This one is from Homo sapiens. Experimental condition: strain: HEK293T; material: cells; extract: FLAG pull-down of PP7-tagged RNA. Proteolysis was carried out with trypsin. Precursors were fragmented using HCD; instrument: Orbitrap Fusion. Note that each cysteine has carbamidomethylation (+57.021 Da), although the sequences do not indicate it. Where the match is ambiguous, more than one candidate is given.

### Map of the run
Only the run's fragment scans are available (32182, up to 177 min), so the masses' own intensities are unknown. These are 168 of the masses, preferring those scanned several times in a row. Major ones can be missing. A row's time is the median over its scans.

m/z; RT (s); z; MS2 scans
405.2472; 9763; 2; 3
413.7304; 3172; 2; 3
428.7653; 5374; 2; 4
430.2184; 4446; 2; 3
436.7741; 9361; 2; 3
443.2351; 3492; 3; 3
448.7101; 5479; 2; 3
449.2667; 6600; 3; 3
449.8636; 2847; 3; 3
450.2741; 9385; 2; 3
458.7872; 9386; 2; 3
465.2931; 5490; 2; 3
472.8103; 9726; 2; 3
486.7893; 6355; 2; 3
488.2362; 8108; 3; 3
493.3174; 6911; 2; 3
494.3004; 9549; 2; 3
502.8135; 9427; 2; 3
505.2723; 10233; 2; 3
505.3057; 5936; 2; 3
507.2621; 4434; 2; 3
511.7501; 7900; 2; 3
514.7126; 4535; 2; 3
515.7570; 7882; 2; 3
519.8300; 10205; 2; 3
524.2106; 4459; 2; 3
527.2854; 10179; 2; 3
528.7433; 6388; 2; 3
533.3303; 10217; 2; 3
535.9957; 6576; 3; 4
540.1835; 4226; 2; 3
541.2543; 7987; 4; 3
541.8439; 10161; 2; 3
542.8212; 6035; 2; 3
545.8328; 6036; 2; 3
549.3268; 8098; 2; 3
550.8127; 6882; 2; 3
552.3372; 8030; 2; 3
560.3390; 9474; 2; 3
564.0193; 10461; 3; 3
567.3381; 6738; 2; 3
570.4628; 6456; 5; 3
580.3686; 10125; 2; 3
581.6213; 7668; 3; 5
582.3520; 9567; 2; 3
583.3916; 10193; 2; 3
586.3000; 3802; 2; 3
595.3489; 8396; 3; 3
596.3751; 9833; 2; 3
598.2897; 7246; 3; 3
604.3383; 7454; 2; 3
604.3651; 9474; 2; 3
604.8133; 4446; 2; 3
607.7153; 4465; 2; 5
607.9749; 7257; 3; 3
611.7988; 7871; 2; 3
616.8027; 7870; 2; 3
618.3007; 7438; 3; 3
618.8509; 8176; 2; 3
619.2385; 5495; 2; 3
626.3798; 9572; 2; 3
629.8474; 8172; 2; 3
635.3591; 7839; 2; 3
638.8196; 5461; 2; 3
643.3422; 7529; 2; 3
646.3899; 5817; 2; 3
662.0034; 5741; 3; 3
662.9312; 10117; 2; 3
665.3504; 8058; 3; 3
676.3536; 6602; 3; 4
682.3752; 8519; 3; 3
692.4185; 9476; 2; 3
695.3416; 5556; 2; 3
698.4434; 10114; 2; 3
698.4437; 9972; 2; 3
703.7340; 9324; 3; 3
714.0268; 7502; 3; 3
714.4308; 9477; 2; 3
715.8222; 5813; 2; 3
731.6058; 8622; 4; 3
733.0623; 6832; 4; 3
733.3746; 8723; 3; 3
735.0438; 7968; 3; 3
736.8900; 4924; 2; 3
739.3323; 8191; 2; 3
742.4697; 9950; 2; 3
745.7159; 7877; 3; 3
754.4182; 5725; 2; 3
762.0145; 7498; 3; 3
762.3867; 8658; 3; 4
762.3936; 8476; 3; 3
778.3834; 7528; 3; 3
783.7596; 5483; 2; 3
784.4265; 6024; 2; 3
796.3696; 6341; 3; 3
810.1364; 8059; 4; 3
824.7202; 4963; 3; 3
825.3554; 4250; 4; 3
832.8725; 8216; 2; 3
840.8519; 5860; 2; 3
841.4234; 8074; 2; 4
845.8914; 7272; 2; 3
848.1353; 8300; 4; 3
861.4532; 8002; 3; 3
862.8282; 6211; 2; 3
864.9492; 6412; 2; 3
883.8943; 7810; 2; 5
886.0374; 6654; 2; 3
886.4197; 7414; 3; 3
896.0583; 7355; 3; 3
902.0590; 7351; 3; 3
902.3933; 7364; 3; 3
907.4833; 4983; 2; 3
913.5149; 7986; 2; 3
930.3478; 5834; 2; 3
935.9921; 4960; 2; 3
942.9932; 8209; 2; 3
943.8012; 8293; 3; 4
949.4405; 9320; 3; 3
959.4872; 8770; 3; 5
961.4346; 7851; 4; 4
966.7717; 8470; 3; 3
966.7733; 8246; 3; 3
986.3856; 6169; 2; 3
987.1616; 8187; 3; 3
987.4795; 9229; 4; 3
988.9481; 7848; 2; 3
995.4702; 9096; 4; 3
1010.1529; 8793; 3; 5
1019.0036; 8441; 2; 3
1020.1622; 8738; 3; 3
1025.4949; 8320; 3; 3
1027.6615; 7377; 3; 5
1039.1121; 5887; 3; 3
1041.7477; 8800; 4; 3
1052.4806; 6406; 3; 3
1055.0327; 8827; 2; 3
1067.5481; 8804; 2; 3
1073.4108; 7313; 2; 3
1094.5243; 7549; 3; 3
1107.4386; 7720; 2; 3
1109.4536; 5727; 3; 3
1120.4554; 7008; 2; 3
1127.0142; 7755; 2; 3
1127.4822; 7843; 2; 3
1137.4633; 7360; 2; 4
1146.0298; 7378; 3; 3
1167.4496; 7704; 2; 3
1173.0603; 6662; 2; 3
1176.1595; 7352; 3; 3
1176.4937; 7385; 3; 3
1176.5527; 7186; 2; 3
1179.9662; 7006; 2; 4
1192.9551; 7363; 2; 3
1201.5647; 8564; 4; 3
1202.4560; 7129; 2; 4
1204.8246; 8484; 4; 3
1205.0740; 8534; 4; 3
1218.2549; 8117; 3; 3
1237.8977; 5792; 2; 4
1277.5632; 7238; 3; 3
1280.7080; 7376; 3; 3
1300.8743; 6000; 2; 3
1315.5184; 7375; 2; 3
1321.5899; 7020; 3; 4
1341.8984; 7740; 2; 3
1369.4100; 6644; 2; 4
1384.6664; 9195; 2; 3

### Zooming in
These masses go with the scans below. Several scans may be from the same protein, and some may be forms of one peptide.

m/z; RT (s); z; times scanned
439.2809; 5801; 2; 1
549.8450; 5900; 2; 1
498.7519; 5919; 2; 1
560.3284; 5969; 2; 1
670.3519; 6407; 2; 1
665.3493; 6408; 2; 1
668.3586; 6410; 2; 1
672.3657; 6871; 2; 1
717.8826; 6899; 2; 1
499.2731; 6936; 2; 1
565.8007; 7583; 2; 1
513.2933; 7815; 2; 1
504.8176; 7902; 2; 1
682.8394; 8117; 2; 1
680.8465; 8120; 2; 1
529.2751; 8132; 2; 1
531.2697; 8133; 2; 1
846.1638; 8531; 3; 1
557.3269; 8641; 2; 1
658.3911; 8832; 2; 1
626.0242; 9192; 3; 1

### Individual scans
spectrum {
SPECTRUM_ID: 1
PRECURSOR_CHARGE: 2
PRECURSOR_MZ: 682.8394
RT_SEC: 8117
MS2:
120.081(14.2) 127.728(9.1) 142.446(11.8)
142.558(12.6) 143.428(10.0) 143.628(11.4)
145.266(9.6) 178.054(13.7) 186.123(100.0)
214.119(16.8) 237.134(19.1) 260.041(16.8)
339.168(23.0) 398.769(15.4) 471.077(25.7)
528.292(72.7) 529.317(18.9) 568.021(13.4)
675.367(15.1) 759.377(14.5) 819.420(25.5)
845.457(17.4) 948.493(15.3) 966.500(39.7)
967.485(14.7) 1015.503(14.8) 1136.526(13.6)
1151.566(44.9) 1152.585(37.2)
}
Peptide: NVGQFSGFPFEK[Label:13C(6)15N(2)], 0.85
Labelled peaks:
a2 186.123
y4 528.292
y10 1151.566
y8 966.500
y7 819.420
b2 214.119
y8-H2O 948.493
y5 675.367
imm F 120.081

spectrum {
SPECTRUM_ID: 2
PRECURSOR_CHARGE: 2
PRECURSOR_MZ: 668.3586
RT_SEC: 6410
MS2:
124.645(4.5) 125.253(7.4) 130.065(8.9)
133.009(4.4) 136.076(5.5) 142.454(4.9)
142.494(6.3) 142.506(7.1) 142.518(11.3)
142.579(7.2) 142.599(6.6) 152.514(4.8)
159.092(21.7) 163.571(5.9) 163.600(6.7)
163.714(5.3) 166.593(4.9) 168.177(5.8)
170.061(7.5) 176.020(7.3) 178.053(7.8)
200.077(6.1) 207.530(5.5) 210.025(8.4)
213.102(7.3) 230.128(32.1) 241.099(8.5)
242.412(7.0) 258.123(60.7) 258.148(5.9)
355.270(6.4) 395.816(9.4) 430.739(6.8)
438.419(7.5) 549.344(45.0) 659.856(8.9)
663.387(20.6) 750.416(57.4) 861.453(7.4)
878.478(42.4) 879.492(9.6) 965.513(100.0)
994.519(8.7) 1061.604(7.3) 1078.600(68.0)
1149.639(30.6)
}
Peptide: WALSQSNPSALR[Label:13C(6)], 0.99
Labelled peaks:
y9 965.513
y10 1078.600
b2 258.123
y7 750.416
y5 549.344
y8 878.478
a2 230.128
y11 1149.639
imm W 159.092
y6 663.387
p-NH3++ 659.856
y8-NH3 861.453
y8-H2O++ 430.739

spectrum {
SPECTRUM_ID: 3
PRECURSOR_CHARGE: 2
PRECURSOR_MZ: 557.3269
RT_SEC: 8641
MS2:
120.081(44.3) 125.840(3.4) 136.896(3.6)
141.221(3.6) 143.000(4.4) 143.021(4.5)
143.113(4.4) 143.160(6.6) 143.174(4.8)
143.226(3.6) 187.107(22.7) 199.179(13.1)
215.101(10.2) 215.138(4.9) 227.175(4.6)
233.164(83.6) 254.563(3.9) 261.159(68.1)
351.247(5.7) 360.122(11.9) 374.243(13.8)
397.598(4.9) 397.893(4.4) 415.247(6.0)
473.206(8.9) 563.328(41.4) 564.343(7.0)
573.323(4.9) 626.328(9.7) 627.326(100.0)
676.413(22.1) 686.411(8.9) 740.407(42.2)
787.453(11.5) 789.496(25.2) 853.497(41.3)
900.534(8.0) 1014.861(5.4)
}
Peptide: FLILPDM[Oxidation]LK[Label:13C(6)15N(2)], 0.95
Labelled peaks:
y5 627.326
a2 233.164
b2 261.159
imm F 120.081
y6 740.407
y5-CH4SO 563.328
y7 853.497
y7-CH4SO 789.496
y6-CH4SO 676.413
b3 374.243
LI-CO internal 199.179
PDM[Oxidation] internal 360.122
LPDM[Oxidation] internal 473.206
y3 415.247
y3-CH4SO 351.247
LI internal 227.175

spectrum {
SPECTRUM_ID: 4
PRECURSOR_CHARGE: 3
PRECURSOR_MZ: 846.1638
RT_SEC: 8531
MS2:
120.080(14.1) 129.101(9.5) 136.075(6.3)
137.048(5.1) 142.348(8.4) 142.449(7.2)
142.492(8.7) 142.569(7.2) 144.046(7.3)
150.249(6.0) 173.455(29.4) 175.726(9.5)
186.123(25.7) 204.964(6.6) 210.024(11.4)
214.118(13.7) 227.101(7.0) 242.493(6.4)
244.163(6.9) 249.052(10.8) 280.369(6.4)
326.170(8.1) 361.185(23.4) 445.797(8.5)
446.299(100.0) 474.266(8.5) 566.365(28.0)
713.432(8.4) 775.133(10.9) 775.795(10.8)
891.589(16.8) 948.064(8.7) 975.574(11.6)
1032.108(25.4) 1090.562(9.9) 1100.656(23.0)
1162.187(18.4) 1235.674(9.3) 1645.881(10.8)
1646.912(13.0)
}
Peptide: NVFIIGATNR[Label:13C(6)]PDIIDPAILR[Label:13C(6)]PGR[Label:13C(6)], 0.60
Labelled peaks:
y8++ 446.299
a2 186.123
y19++ 1032.108
b3 361.185
y21++ 1162.187
y8 891.589
imm F 120.080
b2 214.118
y18++ 975.574
b15 1645.881
b4 474.266
PDI internal 326.170

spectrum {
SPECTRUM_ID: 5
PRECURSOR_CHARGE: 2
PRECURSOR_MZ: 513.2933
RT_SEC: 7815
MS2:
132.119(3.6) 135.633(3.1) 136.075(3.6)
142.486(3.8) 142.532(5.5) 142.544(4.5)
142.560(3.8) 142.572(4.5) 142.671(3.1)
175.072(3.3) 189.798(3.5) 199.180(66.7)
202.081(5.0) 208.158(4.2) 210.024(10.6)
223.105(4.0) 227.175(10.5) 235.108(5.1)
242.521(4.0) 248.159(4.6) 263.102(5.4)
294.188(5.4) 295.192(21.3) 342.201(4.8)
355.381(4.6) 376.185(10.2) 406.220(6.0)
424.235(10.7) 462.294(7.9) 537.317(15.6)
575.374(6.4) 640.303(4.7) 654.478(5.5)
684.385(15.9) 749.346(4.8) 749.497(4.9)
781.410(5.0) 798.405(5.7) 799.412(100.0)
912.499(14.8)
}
Peptide: LIDFLESGK[Label:2H(4)], 0.99
Labelled peaks:
y7 799.412
a2 199.180
y3 295.192
y6 684.385
y5 537.317
y8 912.499
y4 424.235
b2 227.175
IDF internal 376.185
y4-H2O 406.220
DF internal 263.102
DF-CO internal 235.108
b3 342.201
y2 208.158

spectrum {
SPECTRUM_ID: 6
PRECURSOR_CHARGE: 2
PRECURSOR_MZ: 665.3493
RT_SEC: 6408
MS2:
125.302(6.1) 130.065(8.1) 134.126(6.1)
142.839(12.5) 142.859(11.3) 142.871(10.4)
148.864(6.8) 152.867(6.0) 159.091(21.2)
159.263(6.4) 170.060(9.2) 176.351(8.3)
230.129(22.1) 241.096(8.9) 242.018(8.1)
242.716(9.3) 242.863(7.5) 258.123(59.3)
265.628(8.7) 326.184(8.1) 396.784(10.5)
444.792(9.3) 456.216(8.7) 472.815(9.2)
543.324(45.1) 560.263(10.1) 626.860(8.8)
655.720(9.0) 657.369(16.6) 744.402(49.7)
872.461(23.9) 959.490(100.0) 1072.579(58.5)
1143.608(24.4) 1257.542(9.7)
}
Relative to scan 2, this peptide measures about 6.02 Da lighter. The peaks in common include scan 2's b2. Moved by the same mass: scan 2's y5 to 543.324, y6 to 657.369, y7 to 744.402, y8 to 872.461, y9 to 959.490.
Peptide: WALSQSNPSALR, 0.99
Labelled peaks:
y9 959.490
b2 258.123
y10 1072.579
y7 744.402
y5 543.324
y11 1143.608
y8 872.461
a2 230.129
imm W 159.091
y6 657.369

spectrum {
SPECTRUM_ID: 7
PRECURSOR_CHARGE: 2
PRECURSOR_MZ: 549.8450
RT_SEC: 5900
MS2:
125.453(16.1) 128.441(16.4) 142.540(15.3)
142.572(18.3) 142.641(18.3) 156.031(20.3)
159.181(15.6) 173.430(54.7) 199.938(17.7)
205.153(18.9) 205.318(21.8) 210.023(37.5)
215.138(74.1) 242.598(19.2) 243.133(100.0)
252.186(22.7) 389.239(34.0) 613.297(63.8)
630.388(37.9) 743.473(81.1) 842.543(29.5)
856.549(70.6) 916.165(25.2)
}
Peptide: LEILQIHTK[Label:2H(4)], 0.99
Labelled peaks:
b2 243.133
y6 743.473
a2 215.138
y7 856.549
y5 630.388
y3 389.239
y2 252.186

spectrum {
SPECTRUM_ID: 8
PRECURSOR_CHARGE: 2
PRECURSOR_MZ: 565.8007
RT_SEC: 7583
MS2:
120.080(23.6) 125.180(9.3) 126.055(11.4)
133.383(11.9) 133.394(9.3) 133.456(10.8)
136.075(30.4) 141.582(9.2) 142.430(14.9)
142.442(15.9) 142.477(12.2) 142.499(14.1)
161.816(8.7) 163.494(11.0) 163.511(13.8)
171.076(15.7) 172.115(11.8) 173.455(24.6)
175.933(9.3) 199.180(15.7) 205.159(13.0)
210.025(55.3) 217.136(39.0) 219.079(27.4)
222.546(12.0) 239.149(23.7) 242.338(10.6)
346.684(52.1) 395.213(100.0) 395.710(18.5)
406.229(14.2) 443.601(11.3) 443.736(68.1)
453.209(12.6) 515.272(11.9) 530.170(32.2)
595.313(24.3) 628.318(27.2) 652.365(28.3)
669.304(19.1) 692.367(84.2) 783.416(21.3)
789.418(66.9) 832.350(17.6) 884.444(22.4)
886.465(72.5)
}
Peptide: MLPPPPMWR[Label:13C(6)], 0.98
Labelled peaks:
y6++ 395.213
y5 692.367
y7 886.465
y7++ 443.736
y6 789.418
y5++ 346.684
a2 217.136
y4 595.313

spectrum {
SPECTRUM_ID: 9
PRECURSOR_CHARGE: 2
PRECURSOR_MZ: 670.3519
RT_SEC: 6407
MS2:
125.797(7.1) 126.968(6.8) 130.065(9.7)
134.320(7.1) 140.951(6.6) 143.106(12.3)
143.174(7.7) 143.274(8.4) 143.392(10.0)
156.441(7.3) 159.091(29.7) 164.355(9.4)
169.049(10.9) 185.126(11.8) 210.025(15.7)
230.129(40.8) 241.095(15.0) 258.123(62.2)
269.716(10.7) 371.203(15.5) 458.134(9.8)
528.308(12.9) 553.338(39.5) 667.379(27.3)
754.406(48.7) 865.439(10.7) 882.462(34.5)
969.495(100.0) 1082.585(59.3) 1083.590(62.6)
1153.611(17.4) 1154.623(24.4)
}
Against scan 6, this peptide measures about 10.01 Da heavier. Shared peaks include that scan's b2. Shifted by that mass: that scan's y5 to 553.338, y6 to 667.379, y7 to 754.406, y8 to 882.462, y9 to 969.495.
Peptide: WALSQSNPSALR[Label:13C(6)15N(4)], 0.99
Labelled peaks:
y9 969.495
y10 M+1 1083.590
b2 258.123
y10 1082.585
y7 754.406
a2 230.129
y5 553.338
y8 882.462
imm W 159.091
y6 667.379
y11 M+1 1154.623
y11 1153.611
b3 371.203
y1 185.126
y8-NH3 865.439

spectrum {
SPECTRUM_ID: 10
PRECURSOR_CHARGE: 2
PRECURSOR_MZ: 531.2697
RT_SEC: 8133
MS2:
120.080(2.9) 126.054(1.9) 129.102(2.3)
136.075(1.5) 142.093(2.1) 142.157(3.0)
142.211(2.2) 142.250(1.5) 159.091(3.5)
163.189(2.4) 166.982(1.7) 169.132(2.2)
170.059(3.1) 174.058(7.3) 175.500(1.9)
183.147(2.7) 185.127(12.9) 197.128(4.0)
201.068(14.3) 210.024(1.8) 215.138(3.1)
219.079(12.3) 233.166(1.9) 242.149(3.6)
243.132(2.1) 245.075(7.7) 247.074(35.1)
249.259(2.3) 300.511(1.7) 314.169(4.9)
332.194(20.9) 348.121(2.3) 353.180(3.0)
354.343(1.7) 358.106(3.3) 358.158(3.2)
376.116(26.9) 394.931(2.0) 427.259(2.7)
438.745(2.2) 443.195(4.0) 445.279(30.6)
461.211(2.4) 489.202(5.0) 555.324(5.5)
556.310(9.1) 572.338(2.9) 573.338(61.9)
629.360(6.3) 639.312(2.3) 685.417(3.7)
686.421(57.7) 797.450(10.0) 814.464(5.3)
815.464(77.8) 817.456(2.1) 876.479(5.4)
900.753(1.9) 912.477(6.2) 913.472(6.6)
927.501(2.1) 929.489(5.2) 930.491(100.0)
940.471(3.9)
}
Peptide: MDELQLFR[Label:13C(6)15N(4)], 0.99
Labelled peaks:
y7 930.491
y6 815.464
y4 573.338
y5 686.421
b2 247.074
y3 445.279
b3 376.116
y2 332.194
y1 185.127
a2 219.079
y6-H2O 797.450
y4-NH3 556.310
DE internal 245.075
y7-NH3 913.472
y7-H2O 912.477
y4-H2O 555.324
b4 489.202
LQ internal 242.149
b3-H2O 358.106
DEL internal 358.158
EL-CO internal 215.138
imm F 120.080
a3 348.121
EL internal 243.132

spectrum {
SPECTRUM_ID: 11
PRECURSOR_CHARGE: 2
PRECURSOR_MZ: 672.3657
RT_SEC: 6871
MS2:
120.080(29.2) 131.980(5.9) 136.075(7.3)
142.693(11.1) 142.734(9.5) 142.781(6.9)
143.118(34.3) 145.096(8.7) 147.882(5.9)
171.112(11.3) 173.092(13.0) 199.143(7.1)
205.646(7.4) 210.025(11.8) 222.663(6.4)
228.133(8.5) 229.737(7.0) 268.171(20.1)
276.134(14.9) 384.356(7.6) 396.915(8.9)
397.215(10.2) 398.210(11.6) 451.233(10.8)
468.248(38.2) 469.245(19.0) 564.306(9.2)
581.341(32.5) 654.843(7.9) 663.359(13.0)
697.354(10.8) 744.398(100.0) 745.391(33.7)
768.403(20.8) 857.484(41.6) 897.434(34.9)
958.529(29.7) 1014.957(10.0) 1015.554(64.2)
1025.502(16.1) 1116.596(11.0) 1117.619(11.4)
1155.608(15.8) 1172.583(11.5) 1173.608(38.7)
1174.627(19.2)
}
Peptide: GLGTGTLYIAESR[Label:13C(6)], 0.99
Labelled peaks:
y6 744.398
y9 1015.554
y7 857.484
y11 1173.608
y4 468.248
a2 143.118
b8-H2O 745.391
y5 581.341
y8 958.529
y2 268.171
b6-H2O 469.245
y11-H2O 1155.608
p-H2O++ 663.359
b2 171.112
y10 1116.596
y4-NH3 451.233
y3 397.215
y5-NH3 564.306
b3 228.133
imm Y 136.075

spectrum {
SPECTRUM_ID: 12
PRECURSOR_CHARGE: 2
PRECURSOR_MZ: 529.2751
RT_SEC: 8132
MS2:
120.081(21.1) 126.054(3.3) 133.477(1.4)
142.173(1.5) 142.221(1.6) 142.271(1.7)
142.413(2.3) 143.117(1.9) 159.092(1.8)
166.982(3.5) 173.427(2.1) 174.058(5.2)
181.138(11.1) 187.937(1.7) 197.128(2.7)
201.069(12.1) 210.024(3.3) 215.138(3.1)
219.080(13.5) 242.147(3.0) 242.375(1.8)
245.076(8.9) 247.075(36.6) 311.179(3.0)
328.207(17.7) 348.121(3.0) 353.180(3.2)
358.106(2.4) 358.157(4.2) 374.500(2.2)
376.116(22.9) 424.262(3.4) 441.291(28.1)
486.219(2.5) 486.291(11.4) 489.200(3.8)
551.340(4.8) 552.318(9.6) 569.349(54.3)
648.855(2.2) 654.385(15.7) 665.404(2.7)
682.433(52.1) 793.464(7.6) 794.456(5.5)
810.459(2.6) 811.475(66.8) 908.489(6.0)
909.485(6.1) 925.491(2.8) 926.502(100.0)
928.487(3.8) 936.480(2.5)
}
Relative to scan 10, this peptide measures about 3.99 Da lighter. Shared peaks include that scan's b2, b3 and b4. Moved by the same mass: that scan's y1 to 181.138, y2 to 328.207, y3 to 441.291, y4 to 569.349, y5 to 682.433.
Peptide: MDELQLFR[Label:13C(6)], 0.99
Labelled peaks:
y7 926.502
y6 811.475
y4 569.349
y5 682.433
b2 247.075
y3 441.291
b3 376.116
imm F 120.081
y2 328.207
a2 219.080
y1 181.138
y4-NH3 552.318
DE internal 245.076
y6-H2O 793.464
y7-H2O M+1 909.485
y7-H2O 908.489
y4-H2O 551.340
DEL internal 358.157
b4 489.200
y3-NH3 424.262
y2-NH3 311.179
a3 348.121
LQ internal 242.147
y5-NH3 665.404
DELQ internal 486.219
b3-H2O 358.106

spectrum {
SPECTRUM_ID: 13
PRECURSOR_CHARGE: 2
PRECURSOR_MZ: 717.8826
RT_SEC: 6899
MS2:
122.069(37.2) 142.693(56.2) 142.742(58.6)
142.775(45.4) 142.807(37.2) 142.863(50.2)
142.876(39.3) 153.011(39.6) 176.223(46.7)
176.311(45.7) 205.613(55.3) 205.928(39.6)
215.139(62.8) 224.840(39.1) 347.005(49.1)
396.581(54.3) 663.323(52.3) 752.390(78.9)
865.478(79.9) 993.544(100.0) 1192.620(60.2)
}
Peptide: ELAQQIEEETIK[Label:2H(4)], 0.70
Labelled peaks:
y8 993.544
y7 865.478
y6 752.390
a2 215.139
y10 1192.620

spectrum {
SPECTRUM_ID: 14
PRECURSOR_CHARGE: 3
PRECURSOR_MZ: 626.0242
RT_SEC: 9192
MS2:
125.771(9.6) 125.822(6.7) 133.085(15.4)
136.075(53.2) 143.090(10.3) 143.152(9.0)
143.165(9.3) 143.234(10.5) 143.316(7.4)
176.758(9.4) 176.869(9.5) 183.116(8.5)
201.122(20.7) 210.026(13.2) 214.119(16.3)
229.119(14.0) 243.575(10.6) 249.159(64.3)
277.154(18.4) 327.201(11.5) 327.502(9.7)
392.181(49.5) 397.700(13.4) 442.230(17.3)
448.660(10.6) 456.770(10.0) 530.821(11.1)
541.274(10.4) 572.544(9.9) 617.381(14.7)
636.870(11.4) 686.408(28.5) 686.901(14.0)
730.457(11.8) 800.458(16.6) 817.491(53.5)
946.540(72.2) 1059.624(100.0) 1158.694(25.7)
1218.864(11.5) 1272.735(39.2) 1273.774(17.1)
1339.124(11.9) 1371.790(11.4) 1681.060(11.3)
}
Peptide: IYDIVNVLESLHLVSR[Label:13C(6)], 0.99
Labelled peaks:
y9 1059.624
y8 946.540
a2 249.159
y7 817.491
imm Y 136.075
b3 392.181
y11 1272.735
y12++ 686.408
y10 1158.694
SL internal 201.122
b2 277.154
DIVN internal 442.230
y14++ 800.458
VN internal 214.119
y5 617.381
DI internal 229.119
y6 730.457
IVN internal 327.201
y11++ 636.870
y12 1371.790

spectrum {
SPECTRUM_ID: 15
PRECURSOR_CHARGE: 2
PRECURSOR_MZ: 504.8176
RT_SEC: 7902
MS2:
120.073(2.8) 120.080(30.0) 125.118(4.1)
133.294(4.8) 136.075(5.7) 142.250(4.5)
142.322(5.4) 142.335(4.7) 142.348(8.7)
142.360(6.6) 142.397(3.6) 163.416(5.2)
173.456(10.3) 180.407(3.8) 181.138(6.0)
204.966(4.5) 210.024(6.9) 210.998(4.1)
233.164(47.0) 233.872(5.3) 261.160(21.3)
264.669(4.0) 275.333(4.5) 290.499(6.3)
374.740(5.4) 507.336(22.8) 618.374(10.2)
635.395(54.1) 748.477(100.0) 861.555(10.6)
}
Peptide: FLIQNVLR[Label:13C(6)], 0.99
Labelled peaks:
y6 748.477
y5 635.395
a2 233.164
imm F 120.080
y4 507.336
b2 261.160
y7 861.555
y5-NH3 618.374
y1 181.138
y6++ 374.740

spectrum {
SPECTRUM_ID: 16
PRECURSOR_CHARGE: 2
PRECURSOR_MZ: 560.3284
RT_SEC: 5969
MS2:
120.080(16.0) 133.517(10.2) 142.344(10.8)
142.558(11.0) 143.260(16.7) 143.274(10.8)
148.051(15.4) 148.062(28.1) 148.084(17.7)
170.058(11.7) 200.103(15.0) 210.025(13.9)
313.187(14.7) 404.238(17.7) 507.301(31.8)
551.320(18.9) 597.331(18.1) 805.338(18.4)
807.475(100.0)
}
Peptide: QAIPIGLQNR[Label:13C(6)15N(4)], 0.60
Labelled peaks:
y7 807.475
p-H2O++ 551.320
y5 597.331
y7++ 404.238
b2 200.103
b3 313.187

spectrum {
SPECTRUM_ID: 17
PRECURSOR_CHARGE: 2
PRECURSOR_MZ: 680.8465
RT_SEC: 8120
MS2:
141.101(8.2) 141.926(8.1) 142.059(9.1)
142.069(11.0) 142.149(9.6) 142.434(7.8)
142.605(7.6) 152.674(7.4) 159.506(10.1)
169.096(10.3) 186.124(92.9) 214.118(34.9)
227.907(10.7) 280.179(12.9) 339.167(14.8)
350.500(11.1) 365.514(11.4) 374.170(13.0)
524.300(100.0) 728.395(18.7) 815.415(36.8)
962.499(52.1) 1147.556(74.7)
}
Against scan 1, this peptide measures about 3.99 Da lighter. Shared peaks include that scan's b2. Shifted by that mass: scan 1's y4 to 524.300, y7 to 815.415, y8 to 962.499, y10 to 1147.556.
Peptide: NVGQFSGFPFEK[Label:2H(4)], 0.99
Labelled peaks:
y4 524.300
a2 186.124
y10 1147.556
y8 962.499
y7 815.415
b2 214.118
y6 728.395
PFE internal 374.170
y2 280.179

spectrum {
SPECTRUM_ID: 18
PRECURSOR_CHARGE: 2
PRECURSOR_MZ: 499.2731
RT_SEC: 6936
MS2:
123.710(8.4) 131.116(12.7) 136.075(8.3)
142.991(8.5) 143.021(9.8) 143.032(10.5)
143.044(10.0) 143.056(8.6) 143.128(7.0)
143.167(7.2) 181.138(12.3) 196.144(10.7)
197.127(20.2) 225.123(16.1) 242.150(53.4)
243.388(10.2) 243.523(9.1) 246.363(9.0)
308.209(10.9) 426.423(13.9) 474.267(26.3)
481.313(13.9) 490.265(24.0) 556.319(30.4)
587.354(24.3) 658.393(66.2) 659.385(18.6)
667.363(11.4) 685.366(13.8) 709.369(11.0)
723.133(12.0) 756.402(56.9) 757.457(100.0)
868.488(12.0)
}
Peptide: QLAEDFLR[Label:13C(6)], 0.99
Labelled peaks:
y6 756.402
b2 242.150
y4 556.319
p-H2O++ 490.265
b2-NH3 225.123
y5 685.366
y1 181.138
y5-H2O 667.363

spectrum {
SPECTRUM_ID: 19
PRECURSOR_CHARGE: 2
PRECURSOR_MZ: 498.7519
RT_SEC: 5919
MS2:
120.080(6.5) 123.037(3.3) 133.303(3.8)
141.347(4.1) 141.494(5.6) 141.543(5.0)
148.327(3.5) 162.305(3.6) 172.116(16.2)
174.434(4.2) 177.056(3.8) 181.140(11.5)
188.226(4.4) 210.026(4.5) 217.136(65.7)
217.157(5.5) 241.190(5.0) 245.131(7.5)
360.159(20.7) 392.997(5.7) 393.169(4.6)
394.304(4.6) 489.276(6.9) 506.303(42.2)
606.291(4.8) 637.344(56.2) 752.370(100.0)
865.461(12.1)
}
Peptide: MIDMPVER[Label:13C(6)], 0.99
Labelled peaks:
y6 752.370
a2 217.136
y5 637.344
y4 506.303
b3 360.159
y7 865.461
y1 181.140
b2 245.131
y4-NH3 489.276

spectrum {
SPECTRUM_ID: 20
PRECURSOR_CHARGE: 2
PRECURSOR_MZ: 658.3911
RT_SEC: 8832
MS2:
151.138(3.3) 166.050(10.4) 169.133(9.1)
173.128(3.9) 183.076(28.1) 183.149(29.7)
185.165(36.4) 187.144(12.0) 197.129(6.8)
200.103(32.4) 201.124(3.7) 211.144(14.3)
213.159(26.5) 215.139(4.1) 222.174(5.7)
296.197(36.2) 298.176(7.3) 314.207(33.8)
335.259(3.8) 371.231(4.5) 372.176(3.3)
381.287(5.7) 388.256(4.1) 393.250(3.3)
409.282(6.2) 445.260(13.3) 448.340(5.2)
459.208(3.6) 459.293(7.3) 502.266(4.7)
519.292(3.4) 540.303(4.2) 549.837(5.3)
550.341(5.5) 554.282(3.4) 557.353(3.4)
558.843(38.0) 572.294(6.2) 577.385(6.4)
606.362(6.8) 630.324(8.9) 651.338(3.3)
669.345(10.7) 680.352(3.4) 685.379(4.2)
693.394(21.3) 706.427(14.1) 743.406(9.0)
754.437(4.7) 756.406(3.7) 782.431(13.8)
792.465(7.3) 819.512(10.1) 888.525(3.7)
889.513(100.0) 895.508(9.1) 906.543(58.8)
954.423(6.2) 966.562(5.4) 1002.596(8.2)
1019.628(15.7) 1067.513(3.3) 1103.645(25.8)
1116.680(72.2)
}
Peptide: AQPLSLEELLAK[Label:2H(4)], 0.99
Labelled peaks:
y8-NH3 889.513
y10 1116.680
y8 906.543
y10++ 558.843
LSL-H2O internal 296.197
LSL internal 314.207
b2 200.103
PL-CO internal 183.149
b2-NH3 183.076
y9 1019.628
PL internal 211.144
y6 706.427
y8-NH3++ 445.260
PLSLEE internal 669.345
y7 819.512
y9-NH3 1002.596
PLS internal 298.176
y5 577.385
y2 222.174
y10-H2O++ M+1 550.341
y10-H2O++ 549.837
y4 448.340
PLSLE internal 540.303
LS-CO internal 173.128
y3 335.259
LS internal 201.124
y8-H2O 888.525
SLEE internal 459.208
LEE internal 372.176
y1 151.138

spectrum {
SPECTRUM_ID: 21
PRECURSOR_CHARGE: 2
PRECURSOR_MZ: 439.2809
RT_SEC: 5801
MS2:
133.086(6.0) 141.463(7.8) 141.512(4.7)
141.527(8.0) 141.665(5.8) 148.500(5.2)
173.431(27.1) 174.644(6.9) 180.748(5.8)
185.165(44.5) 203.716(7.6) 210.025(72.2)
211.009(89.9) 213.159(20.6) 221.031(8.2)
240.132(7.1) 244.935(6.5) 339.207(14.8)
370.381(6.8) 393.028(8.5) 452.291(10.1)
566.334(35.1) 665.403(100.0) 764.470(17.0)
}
Peptide: IVVNLTGR[Label:13C(6)], 0.99
Labelled peaks:
y6 665.403
a2 185.165
y5 566.334
b2 213.159
y7 764.470
y3 339.207
y4 452.291

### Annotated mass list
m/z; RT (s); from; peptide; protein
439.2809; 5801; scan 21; IVVNLTGR[Label:13C(6)]; RPS15A
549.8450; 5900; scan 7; LEILQIHTK[Label:2H(4)]; VCP
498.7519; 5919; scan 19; MIDMPVER[Label:13C(6)]; RNPS1
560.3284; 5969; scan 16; QAIPIGLQNR[Label:13C(6)15N(4)] (uncertain); DDX23, if the peptide is right
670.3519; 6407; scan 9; WALSQSNPSALR[Label:13C(6)15N(4)]; VCP
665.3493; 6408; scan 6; WALSQSNPSALR; VCP
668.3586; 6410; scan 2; WALSQSNPSALR[Label:13C(6)]; VCP
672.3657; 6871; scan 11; GLGTGTLYIAESR[Label:13C(6)]; CLNS1A
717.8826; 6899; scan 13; ELAQQIEEETIK[Label:2H(4)] (uncertain); DDX23, if the peptide is right
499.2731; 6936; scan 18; QLAEDFLR[Label:13C(6)]; DDX17
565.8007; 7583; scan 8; MLPPPPMWR[Label:13C(6)]; RNPS1
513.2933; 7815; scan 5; LIDFLESGK[Label:2H(4)]; DDX17
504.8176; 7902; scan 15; FLIQNVLR[Label:13C(6)]; IARS1
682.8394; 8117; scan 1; NVGQFSGFPFEK[Label:13C(6)15N(2)]; DEK
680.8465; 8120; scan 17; NVGQFSGFPFEK[Label:2H(4)]; DEK
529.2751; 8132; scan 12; MDELQLFR[Label:13C(6)]; VCP
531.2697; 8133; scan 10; MDELQLFR[Label:13C(6)15N(4)]; VCP
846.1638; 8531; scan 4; NVFIIGATNR[Label:13C(6)]PDIIDPAILR[Label:13C(6)]PGR[Label:13C(6)] (uncertain); VCP, if the peptide is right
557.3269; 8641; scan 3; FLILPDM[Oxidation]LK[Label:13C(6)15N(2)]; SNRPD3
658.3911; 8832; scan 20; AQPLSLEELLAK[Label:2H(4)]; DDX23
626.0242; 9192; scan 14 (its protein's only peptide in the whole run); IYDIVNVLESLHLVSR[Label:13C(6)]; E2F7 (rests on one peptide)

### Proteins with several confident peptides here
- Scans 2, 6, 7, 9, 10 and 12: 3 peptides of Transitional endoplasmic reticulum ATPase (VCP, P55072). These scans cover residues 46-53, 378-386 and 454-465 of its 806 residues. Scan 4 may belong here too.
- Scans 5 and 18: 2 peptides of Probable ATP-dependent RNA helicase DDX17 (DDX17, Q92841). These scans cover residues 305-313 and 365-372 of its 729 residues.
- Scans 8 and 19: 2 peptides of RNA-binding protein with serine-rich domain 1 (RNPS1, Q15287). These scans cover residues 189-196 and 256-264 of its 305 residues.